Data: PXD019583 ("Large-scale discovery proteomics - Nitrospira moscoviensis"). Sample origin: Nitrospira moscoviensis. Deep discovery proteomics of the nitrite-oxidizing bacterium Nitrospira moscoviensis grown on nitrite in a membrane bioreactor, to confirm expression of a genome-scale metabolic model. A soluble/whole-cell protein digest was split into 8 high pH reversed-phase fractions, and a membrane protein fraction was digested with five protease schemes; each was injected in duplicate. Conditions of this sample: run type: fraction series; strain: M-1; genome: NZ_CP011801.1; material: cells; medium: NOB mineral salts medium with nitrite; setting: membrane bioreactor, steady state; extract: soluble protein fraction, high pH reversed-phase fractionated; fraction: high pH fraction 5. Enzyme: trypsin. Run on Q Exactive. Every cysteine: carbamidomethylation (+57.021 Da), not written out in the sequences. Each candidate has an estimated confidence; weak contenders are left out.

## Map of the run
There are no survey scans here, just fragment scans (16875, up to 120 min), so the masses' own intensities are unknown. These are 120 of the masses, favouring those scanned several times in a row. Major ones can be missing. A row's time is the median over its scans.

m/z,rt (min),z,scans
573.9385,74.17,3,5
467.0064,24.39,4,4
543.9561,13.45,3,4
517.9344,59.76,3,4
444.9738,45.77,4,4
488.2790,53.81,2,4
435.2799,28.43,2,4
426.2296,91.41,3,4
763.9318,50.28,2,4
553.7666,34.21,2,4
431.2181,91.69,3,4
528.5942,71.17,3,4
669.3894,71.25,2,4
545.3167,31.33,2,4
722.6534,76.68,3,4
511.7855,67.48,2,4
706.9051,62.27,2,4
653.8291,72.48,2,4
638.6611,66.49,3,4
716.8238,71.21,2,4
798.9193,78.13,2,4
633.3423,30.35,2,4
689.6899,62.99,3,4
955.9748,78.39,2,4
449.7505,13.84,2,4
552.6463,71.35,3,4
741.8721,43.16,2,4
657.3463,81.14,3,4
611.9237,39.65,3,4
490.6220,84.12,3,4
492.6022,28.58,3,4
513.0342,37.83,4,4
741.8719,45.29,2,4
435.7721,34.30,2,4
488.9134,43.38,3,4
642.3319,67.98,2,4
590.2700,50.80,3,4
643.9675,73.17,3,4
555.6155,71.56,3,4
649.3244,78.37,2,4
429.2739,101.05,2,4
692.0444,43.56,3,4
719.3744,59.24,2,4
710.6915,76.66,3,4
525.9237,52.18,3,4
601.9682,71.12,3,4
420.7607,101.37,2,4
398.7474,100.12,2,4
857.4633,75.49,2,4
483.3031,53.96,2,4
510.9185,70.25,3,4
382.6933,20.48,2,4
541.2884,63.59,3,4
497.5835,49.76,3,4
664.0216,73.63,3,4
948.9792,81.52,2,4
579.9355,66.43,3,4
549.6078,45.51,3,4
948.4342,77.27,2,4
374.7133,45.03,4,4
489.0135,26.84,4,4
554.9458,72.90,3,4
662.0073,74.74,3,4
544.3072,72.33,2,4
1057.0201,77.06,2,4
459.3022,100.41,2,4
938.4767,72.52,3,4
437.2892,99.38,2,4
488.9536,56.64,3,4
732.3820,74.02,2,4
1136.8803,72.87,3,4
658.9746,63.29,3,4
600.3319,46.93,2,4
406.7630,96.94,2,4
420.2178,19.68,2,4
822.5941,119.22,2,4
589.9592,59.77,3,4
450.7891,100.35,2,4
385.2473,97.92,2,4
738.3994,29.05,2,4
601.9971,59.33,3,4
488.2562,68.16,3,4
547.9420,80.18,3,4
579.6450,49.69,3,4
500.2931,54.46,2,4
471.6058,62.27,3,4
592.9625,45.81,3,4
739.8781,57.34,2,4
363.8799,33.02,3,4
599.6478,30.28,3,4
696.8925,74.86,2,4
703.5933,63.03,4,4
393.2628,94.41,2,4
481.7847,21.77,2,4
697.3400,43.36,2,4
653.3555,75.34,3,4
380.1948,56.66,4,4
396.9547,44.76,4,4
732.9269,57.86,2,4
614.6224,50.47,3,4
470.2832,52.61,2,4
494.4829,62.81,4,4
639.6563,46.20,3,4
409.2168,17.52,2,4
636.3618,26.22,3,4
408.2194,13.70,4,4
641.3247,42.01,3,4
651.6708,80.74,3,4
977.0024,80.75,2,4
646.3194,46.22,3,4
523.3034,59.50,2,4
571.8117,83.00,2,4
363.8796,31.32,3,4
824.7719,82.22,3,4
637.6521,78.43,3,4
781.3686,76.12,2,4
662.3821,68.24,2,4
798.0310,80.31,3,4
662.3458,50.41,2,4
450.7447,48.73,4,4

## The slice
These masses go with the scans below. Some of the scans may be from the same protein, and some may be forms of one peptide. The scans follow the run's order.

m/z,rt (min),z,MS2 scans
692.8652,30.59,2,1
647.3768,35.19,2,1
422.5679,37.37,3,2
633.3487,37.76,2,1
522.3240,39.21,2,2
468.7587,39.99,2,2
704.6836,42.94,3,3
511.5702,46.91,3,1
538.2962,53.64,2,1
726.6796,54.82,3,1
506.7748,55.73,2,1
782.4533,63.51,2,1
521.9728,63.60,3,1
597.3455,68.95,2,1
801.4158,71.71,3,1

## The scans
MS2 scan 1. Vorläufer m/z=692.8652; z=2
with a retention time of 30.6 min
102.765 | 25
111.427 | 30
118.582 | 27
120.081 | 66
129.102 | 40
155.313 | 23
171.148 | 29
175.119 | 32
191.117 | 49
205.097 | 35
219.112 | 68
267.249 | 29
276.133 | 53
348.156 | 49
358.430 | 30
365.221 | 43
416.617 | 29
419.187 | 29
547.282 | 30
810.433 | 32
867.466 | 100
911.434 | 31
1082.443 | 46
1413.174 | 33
What it could be: {"AFEAVGHQAVVTR": "99%"}
Source protein: Imidazole glycerol phosphate synthase subunit HisH (hisH, A0A0K2G8K5)
Peak assignments:
175.12 y1
867.47 y8
219.11 b2
348.16 b3
419.19 b4
911.43 b9
191.12 a2
120.08 Imm-F

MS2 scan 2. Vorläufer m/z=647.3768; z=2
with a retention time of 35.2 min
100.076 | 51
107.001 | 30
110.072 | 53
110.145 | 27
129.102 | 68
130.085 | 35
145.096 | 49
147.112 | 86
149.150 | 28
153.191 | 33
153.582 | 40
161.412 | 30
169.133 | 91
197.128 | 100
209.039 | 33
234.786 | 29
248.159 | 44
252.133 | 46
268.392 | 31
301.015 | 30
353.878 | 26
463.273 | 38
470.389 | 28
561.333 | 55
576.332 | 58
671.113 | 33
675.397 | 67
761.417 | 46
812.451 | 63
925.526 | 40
What it could be: {"ATPVLHVSQLTK": "99%"}
Source protein: ABC-type transport system, ATP-binding component (NITMOv2_3673, A0A0K2GGH9)
Peak assignments:
147.11 y1
248.16 y2
576.33 y5
675.40 y6
812.45 y7
463.27 y8++
561.33 y10++
129.10 y1-H2O
130.09 y1-NH3
252.13 b3-H2O
145.10 a2
169.13 int(PV-CO)
197.13 int(PV)
110.07 Imm-H

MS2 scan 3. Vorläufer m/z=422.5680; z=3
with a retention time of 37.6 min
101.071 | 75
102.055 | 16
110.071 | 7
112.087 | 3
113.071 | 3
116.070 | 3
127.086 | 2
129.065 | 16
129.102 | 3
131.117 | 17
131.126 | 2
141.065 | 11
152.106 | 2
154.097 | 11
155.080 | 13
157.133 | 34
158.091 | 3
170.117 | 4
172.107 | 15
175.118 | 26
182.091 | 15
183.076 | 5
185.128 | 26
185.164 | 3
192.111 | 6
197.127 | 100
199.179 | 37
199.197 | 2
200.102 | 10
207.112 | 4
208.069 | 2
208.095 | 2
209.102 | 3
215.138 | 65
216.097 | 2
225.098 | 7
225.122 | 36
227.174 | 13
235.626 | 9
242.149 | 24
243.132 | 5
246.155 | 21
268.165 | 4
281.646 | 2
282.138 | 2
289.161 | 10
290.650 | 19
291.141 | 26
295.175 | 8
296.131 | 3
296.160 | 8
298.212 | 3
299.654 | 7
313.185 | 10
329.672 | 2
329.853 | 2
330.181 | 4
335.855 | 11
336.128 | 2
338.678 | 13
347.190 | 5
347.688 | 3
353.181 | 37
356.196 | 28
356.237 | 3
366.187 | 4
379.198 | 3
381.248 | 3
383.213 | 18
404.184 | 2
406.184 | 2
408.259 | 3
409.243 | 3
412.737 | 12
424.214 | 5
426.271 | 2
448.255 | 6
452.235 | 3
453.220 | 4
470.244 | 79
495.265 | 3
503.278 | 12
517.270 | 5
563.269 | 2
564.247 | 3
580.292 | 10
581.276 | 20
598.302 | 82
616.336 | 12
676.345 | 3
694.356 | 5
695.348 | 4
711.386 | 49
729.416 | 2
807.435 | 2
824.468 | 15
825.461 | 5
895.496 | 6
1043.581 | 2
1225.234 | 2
What it could be: {"ELQALLQSHAR": "99%"}
Source protein: Pentapeptide repeat protein (NITMOv2_3836, A0A0K2GGY8)
Peak assignments:
175.12 y1
246.16 y2
383.21 y3
192.11 y3++
470.24 y4
235.63 y4++
598.30 y5
299.65 y5++
711.39 y6
356.20 y6++
824.47 y7
412.74 y7++
448.26 y8++
243.13 b2
158.09 y1-NH3
366.19 y3-NH3
452.24 y4-H2O
453.22 y4-NH3
580.29 y5-H2O
581.28 y5-NH3
290.65 y5-H2O++
291.14 y5-NH3++
694.36 y6-NH3
347.19 y6-H2O++
807.44 y7-NH3
503.28 y9-H2O++
225.12 b2-H2O
353.18 b3-H2O
424.21 b4-H2O
102.06 a1
215.14 a2
157.13 int(AL-CO)
172.11 int(QA-CO)
185.13 int(AL)
199.18 int(LL-CO)
200.10 int(QA)
209.10 int(HA)
216.10 int(QS)
225.10 int(SH)
227.17 int(LL)
242.15 int(LQ)
296.13 int(SHA)
298.21 int(ALL)
313.19 int(LQA)
426.27 int(LQAL)
101.07 Imm-Q
110.07 Imm-H
112.09 Imm-R-NH3

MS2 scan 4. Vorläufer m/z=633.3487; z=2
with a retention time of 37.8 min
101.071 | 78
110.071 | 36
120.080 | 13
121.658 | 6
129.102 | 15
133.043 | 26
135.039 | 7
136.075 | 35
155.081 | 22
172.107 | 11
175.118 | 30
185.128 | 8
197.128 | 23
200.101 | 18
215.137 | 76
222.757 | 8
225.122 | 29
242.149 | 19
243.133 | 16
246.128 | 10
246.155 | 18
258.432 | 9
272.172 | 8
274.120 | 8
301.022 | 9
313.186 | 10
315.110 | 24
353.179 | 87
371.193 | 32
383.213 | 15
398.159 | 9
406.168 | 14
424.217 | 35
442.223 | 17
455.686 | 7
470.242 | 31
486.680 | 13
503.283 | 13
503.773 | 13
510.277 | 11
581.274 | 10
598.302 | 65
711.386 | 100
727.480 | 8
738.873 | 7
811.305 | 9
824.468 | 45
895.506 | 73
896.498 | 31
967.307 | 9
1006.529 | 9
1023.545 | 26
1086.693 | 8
The same neutral mass as scan 3, in a different charge state and at about the same time. Recurring here: scan 3's b2, y1, y2, y3, y4, y5, y6 and y7.
What it could be: {"ELQALLQSHAR": "99%"}
Source protein: Pentapeptide repeat protein (NITMOv2_3836, A0A0K2GGY8)
Peak assignments:
175.12 y1
246.16 y2
383.21 y3
470.24 y4
598.30 y5
711.39 y6
824.47 y7
895.51 y8
243.13 b2
371.19 b3
442.22 b4
581.27 y5-NH3
1006.53 y9-NH3
503.28 y9-H2O++
503.77 y9-NH3++
225.12 b2-H2O
353.18 b3-H2O
424.22 b4-H2O
215.14 a2
172.11 int(QA-CO)
185.13 int(AL)
200.10 int(QA)
242.15 int(LQ)
313.19 int(LQA)
101.07 Imm-Q
110.07 Imm-H

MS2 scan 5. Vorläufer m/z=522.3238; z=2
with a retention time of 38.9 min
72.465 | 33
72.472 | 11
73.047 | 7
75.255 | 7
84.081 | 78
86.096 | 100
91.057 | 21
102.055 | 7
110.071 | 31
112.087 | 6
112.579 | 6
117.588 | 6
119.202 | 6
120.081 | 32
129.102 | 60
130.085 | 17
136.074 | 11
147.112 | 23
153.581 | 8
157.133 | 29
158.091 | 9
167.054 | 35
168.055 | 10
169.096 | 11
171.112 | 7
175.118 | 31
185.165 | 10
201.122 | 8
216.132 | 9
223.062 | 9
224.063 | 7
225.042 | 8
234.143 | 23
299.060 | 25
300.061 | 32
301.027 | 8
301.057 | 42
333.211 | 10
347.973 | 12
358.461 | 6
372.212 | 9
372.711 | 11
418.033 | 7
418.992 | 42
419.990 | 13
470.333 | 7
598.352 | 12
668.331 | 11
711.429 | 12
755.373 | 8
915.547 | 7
What it could be: {"KGIADIIVSK": "99%"}
Source protein: Replicative DNA helicase (dnaC, A0A0K2GGT0)
Peak assignments:
147.11 y1
234.14 y2
333.21 y3
915.55 y9
598.35 b6
711.43 b7
129.10 y1-H2O
130.09 y1-NH3
216.13 y2-H2O
169.10 b2-NH3
84.08 Imm-K-NH3
86.10 Imm-L/I

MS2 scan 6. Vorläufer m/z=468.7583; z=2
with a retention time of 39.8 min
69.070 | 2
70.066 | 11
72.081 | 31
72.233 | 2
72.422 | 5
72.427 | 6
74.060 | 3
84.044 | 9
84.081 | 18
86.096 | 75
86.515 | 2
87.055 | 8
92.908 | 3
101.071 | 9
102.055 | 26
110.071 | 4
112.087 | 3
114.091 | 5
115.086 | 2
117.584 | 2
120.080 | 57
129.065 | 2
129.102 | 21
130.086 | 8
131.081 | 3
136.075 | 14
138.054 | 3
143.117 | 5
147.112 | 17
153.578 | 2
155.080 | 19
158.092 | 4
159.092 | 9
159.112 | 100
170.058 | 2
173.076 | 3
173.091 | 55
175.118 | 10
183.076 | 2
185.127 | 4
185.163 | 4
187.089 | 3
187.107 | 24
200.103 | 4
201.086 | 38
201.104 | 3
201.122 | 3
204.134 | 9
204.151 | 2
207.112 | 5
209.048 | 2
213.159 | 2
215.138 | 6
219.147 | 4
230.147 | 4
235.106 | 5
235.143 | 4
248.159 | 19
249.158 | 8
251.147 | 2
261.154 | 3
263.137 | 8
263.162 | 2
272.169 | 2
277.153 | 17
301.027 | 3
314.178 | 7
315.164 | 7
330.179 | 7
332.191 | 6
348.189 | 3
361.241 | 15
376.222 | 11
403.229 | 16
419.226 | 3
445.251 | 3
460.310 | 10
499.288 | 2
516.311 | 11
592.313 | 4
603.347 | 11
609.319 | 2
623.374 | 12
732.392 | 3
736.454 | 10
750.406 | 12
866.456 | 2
What it could be: {"SVFSIAQGK": "99%"}
Source protein: Replicative DNA helicase (dnaC, A0A0K2GGT0)
Peak assignments:
147.11 y1
204.13 y2
332.19 y3
403.23 y4
516.31 y5
603.35 y6
750.41 y7
187.11 b2
129.10 y1-H2O
130.09 y1-NH3
315.16 y3-NH3
499.29 y5-NH3
732.39 y7-H2O
159.11 a2
185.13 int(IA)
200.10 int(AQ)
201.12 int(SI)
207.11 int(FS-CO)
235.11 int(FS)
330.18 int(FSI-H2O)
348.19 int(FSI)
419.23 int(FSIA)
72.08 Imm-V
84.04 Imm-Q-NH3
84.08 Imm-K-NH3
86.10 Imm-L/I
101.07 Imm-Q
120.08 Imm-F
Likely co-fragmented peptide: AEIYVLTK [z=2] - b2 201.09, y2 248.16, y3 361.24, y4 460.31, y5 623.37, y6 736.45

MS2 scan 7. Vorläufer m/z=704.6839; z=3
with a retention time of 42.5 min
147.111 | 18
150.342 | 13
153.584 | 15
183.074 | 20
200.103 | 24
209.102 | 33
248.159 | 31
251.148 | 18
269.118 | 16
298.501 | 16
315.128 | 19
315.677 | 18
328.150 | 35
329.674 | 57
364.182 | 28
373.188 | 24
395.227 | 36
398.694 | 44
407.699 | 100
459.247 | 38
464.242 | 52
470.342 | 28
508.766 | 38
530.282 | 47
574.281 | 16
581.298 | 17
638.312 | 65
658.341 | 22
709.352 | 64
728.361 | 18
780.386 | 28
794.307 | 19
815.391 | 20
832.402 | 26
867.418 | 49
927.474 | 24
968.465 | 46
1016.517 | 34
What it could be: {"HAHLAQSSLAQTSAAGADFTK": "99%"}
Source protein: Pentapeptide repeat protein (NITMOv2_3836, A0A0K2GGY8)
Peak assignments:
147.11 y1
248.16 y2
395.23 y3
581.30 y5
638.31 y6
709.35 y7
780.39 y8
867.42 y9
968.47 y10
209.10 b2
459.25 b4
530.28 b5
658.34 b6
329.67 b6++
373.19 b7++
832.40 b8
1016.52 b10
508.77 b10++
328.15 b3-H2O
364.18 b7-H2O++
407.70 b8-H2O++
927.47 b9-H2O
464.24 b9-H2O++
200.10 int(AQ)
251.15 int(HL)
315.13 int(AGAD)

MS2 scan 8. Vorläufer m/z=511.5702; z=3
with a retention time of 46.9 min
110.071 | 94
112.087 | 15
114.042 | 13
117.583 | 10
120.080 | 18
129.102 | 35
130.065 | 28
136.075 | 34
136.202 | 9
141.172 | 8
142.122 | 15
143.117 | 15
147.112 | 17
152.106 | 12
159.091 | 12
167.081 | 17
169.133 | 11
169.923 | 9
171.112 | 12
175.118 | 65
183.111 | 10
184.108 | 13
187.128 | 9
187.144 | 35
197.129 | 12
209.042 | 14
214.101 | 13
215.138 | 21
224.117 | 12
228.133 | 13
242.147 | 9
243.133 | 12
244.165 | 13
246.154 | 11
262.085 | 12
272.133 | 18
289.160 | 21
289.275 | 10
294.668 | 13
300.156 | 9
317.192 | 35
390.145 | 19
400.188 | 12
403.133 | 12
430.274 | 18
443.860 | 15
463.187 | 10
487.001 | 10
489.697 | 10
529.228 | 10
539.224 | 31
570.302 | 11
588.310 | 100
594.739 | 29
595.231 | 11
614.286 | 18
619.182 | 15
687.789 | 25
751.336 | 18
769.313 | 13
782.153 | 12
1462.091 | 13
What it could be: no peptide assigned

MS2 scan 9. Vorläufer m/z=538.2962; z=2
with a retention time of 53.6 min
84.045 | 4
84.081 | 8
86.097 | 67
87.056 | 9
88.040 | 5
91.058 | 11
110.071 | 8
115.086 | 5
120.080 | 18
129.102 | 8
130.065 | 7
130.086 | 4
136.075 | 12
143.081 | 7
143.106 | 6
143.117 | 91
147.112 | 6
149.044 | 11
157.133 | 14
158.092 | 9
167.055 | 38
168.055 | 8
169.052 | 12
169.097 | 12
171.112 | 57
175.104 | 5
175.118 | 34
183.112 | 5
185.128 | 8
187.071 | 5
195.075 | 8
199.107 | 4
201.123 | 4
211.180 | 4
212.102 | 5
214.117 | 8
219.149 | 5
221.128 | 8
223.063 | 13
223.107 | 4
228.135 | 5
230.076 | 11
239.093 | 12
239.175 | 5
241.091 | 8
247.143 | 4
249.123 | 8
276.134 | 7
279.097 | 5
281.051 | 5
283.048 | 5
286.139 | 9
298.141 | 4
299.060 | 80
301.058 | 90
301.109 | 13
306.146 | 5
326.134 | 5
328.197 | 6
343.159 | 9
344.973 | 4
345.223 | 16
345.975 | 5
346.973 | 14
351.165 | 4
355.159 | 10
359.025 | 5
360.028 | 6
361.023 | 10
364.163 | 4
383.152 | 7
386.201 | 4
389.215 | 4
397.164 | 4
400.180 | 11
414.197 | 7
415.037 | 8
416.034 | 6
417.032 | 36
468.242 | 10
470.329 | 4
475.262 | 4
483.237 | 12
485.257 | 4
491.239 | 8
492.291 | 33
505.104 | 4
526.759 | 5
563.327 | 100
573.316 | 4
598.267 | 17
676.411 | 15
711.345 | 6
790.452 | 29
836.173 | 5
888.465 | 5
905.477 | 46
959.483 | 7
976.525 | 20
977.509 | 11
What it could be: {"VADNIAFGLR": "99%"}
Source protein: Spermidine/putrescine import ATP-binding protein PotA (potA, A0A0K2G9S3)
Peak assignments:
175.12 y1
345.22 y3
492.29 y4
563.33 y5
676.41 y6
790.45 y7
905.48 y8
976.53 y9
171.11 b2
286.14 b3
400.18 b4
158.09 y1-NH3
328.20 y3-NH3
475.26 y4-NH3
959.48 y9-NH3
383.15 b4-NH3
143.12 a2
157.13 int(IA-CO)
185.13 int(IA)
187.07 int(AD)
228.14 int(NI)
230.08 int(DN)
276.13 int(AFG)
343.16 int(DNI)
389.22 int(IAFG)
414.20 int(ADNI)
86.10 Imm-L/I
87.06 Imm-N
88.04 Imm-D
120.08 Imm-F

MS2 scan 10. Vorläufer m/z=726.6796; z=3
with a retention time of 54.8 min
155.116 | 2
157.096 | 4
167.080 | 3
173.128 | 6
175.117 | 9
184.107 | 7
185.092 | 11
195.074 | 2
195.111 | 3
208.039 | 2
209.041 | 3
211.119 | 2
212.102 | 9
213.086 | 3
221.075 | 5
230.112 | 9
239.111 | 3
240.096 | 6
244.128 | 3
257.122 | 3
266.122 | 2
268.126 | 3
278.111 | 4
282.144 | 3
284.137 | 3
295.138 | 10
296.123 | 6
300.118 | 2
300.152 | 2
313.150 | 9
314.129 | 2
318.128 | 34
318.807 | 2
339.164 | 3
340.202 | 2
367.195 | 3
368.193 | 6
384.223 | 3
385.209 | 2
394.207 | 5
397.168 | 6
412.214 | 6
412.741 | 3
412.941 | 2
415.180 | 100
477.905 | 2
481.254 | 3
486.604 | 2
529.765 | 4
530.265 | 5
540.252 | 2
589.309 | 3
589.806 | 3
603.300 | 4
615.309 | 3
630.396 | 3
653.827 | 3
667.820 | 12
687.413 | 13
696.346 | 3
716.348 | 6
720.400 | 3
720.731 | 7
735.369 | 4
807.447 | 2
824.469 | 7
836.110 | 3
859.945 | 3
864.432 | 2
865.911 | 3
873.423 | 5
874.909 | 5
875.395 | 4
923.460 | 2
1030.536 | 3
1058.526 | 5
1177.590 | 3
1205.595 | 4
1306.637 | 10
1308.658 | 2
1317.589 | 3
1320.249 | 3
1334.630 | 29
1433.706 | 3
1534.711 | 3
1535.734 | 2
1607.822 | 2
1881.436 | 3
What it could be: {"QTTVPWQQRPAGHFEPPSD": "90%"}
Source protein: HTH cro/C1-type domain-containing protein (NITMOv2_3167, A0A0K2GF37)
Peak assignments:
221.08 y2
318.13 y3
415.18 y4
874.91 y15++
230.11 b2
300.12 y3-H2O
397.17 y4-H2O
212.10 b2-H2O
213.09 b2-NH3
313.15 b3-H2O
314.13 b3-NH3
412.21 b4-H2O
1205.60 b10-NH3
603.30 b10-NH3++
735.37 b13-H2O++
873.42 b15-H2O++
157.10 int(PS-CO)
167.08 int(PS-H2O)
185.09 int(PS)
195.11 int(PP)
257.12 int(QQ)
266.12 int(AGH)
282.14 int(PPS)
284.14 int(PW)
540.25 int(PWQQ)

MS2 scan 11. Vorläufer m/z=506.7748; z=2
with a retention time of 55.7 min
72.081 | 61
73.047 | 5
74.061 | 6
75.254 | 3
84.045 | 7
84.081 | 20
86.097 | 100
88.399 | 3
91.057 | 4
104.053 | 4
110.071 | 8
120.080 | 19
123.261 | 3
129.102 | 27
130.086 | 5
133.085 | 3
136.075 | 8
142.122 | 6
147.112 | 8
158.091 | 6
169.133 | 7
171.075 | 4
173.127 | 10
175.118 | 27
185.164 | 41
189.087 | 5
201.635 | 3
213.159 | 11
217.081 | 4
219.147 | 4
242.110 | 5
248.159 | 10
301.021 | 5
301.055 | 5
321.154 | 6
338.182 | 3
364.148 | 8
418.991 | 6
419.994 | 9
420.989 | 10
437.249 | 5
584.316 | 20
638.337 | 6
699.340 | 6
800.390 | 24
What it could be: {"VLTDFVYR": "99%"}
Source protein: N-acetyltransferase, GCN5-related (NITMOv2_0305, A0A0K2G712)
Peak assignments:
175.12 y1
338.18 y2
437.25 y3
584.32 y4
699.34 y5
800.39 y6
213.16 b2
158.09 y1-NH3
321.15 y2-NH3
185.16 a2
189.09 int(TD-CO)
217.08 int(TD)
364.15 int(TDF)
72.08 Imm-V
74.06 Imm-T
86.10 Imm-L/I
120.08 Imm-F
136.08 Imm-Y

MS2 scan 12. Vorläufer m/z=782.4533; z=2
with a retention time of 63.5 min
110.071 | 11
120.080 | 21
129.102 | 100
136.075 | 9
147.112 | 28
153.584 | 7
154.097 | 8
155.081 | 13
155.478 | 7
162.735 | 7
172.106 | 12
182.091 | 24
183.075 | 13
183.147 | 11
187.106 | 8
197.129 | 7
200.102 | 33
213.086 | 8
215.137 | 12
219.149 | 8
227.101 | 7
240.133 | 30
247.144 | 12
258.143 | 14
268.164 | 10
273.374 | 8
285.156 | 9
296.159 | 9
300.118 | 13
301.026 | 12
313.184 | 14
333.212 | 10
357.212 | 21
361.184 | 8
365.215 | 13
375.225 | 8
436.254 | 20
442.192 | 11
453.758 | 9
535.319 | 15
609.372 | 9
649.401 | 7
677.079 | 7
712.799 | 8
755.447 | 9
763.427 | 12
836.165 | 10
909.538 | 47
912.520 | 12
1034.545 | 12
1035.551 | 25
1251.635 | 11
What it could be: {"EKVQGIPGPLAVLDK": "90%"}
Source protein: Nitrate ABC transporter, integral membrane subunit (Modular protein) (nrtB, A0A0K2G9T2)
Peak assignments:
147.11 y1
375.23 y3
909.54 y9
258.14 b2
357.21 b3
453.76 b9++
129.10 y1-H2O
240.13 b2-H2O
268.16 int(GIP)
285.16 int(VQG)
365.22 int(IPGP)
436.25 int(PGPLA)
535.32 int(PGPLAV)

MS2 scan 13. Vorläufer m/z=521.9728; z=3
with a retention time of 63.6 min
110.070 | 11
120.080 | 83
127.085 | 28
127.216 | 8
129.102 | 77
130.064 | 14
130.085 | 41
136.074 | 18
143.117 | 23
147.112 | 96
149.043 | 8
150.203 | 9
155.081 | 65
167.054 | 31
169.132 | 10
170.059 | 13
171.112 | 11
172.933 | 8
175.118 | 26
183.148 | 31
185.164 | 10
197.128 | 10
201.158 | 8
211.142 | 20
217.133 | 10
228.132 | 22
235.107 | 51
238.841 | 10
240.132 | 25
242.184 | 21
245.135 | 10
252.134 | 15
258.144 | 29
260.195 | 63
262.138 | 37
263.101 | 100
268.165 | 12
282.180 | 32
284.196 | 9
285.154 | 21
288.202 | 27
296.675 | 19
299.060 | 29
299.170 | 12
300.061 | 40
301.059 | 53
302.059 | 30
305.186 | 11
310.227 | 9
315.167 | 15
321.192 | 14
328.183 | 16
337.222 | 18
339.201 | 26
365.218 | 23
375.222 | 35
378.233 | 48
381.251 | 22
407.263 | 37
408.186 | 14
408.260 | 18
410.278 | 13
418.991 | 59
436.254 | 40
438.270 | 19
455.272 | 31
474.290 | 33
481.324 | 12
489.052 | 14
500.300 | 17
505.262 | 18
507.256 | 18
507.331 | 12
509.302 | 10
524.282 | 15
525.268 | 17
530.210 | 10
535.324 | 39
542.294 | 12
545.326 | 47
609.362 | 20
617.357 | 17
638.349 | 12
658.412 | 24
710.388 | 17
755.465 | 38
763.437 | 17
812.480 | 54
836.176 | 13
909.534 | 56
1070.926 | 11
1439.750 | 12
The same neutral mass as scan 12, in a different charge state and at about the same time. Recurring here: scan 12's b2, y1, y3 and y9.
What it could be: {"EKVQGIPGPLAVLDK": "99%"}
Source protein: Nitrate ABC transporter, integral membrane subunit (Modular protein) (nrtB, A0A0K2G9T2)
Peak assignments:
147.11 y1
262.14 y2
375.22 y3
474.29 y4
545.33 y5
658.41 y6
755.47 y7
378.23 y7++
812.48 y8
909.53 y9
455.27 y9++
258.14 b2
542.29 b5
129.10 y1-H2O
130.09 y1-NH3
321.19 y6-NH3++
240.13 b2-H2O
339.20 b3-H2O
524.28 b5-H2O
525.27 b5-NH3
638.35 b6-NH3
252.13 int(PGP)
268.17 int(GIP)
282.18 int(PLA)
284.20 int(LAV)
285.15 int(VQG)
299.17 int(QGI)
328.18 int(VLD)
365.22 int(IPGP)
381.25 int(PLAV)
436.25 int(PGPLA)
535.32 int(PGPLAV)
609.36 int(PLAVLD)

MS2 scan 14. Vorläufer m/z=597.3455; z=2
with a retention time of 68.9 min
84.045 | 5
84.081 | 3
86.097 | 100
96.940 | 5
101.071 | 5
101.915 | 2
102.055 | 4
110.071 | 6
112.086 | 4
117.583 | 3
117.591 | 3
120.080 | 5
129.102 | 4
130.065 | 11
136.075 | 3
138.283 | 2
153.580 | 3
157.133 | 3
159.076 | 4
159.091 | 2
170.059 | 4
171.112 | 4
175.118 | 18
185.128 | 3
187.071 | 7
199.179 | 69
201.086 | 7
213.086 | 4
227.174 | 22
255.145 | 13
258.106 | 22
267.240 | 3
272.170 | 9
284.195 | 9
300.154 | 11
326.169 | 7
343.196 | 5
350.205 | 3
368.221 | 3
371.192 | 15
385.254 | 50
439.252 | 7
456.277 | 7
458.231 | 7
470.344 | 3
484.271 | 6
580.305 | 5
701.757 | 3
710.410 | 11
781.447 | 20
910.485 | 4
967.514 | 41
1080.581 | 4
What it could be: {"LLGEAIPDLPR": "99%"}
Source protein: Stress-induced protein (NITMOv2_2080, A0A0K2GD28)
Peak assignments:
175.12 y1
272.17 y2
385.25 y3
710.41 y6
781.45 y7
910.49 y8
967.51 y9
1080.58 y10
227.17 b2
284.20 b3
484.27 b5
255.15 y2-NH3
368.22 y3-NH3
580.31 y5-NH3
199.18 a2
456.28 a5
157.13 int(AI-CO)
159.08 int(GE-CO)
171.11 int(LG)
185.13 int(AI)
187.07 int(GE)
201.09 int(EA)
213.09 int(PD)
258.11 int(GEA)
300.15 int(LGE)
326.17 int(IPD)
371.19 int(LGEA)
439.25 int(IPDL)
84.05 Imm-E-H2O
86.10 Imm-L/I
102.06 Imm-E
112.09 Imm-R-NH3

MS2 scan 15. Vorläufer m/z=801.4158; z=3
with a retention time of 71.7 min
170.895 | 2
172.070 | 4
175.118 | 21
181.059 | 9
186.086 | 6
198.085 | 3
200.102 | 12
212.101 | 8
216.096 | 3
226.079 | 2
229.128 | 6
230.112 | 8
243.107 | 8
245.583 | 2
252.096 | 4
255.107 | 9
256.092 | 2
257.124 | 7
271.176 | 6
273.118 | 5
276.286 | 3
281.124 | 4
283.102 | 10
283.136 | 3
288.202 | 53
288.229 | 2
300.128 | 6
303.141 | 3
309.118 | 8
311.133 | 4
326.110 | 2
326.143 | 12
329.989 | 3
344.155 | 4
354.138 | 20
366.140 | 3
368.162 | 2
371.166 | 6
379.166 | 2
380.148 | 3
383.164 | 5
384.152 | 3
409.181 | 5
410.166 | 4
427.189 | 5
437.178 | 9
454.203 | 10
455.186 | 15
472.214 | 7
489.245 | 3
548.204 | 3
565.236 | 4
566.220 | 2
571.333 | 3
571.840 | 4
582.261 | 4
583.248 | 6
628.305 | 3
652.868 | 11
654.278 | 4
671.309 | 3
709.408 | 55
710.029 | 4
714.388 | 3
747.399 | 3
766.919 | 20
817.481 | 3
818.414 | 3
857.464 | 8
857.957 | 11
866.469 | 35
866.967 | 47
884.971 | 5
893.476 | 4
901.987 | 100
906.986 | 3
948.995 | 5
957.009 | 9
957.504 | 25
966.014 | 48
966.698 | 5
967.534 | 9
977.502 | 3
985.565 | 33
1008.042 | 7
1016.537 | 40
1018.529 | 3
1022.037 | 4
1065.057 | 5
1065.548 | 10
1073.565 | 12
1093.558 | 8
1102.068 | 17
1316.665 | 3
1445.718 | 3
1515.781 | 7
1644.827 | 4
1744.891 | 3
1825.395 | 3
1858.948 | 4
What it could be: {"AGAGNTQAQADLYRPASSILELR": "99%"}
Source protein: Spermidine/putrescine import ATP-binding protein PotA (potA, A0A0K2G9S3)
Peak assignments:
175.12 y1
288.20 y2
817.48 y7
985.57 y9
571.33 y10++
652.87 y11++
709.41 y12++
766.92 y13++
866.47 y15++
901.99 y16++
966.01 y17++
1016.54 y18++
1073.57 y19++
1102.07 y20++
200.10 b3
257.12 b4
371.17 b5
472.21 b6
671.31 b8
271.18 y2-NH3
857.46 y15-H2O++
857.96 y15-NH3++
893.48 y16-NH3++
957.01 y17-H2O++
957.50 y17-NH3++
1008.04 y18-NH3++
1065.06 y19-NH3++
1093.56 y20-NH3++
354.14 b5-NH3
454.20 b6-H2O
455.19 b6-NH3
582.26 b7-H2O
583.25 b7-NH3
654.28 b8-NH3
229.13 a4
172.07 int(GN)
186.09 int(GAG)
198.09 int(NT-H2O)
212.10 int(TQ-H2O)
216.10 int(NT)
230.11 int(TQ)
243.11 int(AGN)
255.11 int(GNT-H2O)
273.12 int(GNT)
300.13 int(GAGN)
326.14 int(NTQ-H2O)
344.16 int(NTQ)
571.84 y10++ isotope
866.97 y15++ isotope

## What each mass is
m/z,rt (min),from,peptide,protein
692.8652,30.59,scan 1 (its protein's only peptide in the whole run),AFEAVGHQAVVTR,hisH (rests on one peptide)
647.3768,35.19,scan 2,ATPVLHVSQLTK,"ABC-type transport system, ATP-binding component (A0A0K2GGH9)"
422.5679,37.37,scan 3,ELQALLQSHAR,Pentapeptide repeat protein (A0A0K2GGY8)
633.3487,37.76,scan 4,ELQALLQSHAR,Pentapeptide repeat protein (A0A0K2GGY8)
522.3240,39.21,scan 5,KGIADIIVSK,dnaC
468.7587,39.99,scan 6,SVFSIAQGK,dnaC
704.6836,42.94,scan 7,HAHLAQSSLAQTSAAGADFTK,Pentapeptide repeat protein (A0A0K2GGY8)
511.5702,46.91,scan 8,unknown,-
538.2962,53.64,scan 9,VADNIAFGLR,potA
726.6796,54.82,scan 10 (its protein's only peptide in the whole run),QTTVPWQQRPAGHFEPPSD,HTH cro/C1-type domain-containing protein (A0A0K2GF37) (rests on one peptide)
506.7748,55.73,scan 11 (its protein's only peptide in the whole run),VLTDFVYR,"N-acetyltransferase, GCN5-related (A0A0K2G712) (rests on one peptide)"
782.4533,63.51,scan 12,EKVQGIPGPLAVLDK,nrtB
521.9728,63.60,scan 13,EKVQGIPGPLAVLDK,nrtB
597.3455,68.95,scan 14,LLGEAIPDLPR,Stress-induced protein (A0A0K2GD28)
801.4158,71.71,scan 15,AGAGNTQAQADLYRPASSILELR,potA

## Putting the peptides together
- Scans 3, 4 and 7: 2 peptides of Pentapeptide repeat protein (NITMOv2_3836, A0A0K2GGY8). These scans cover residues 47-57 and 99-119 of its 468 residues.
- Scans 5 and 6: 2 peptides of Replicative DNA helicase (dnaC, A0A0K2GGT0). These scans cover residues 167-175 and 429-438 of its 466 residues.
- Scans 9 and 15: 2 peptides of Spermidine/putrescine import ATP-binding protein PotA (potA, A0A0K2G9S3). These scans cover residues 11-33 and 123-132 of its 374 residues.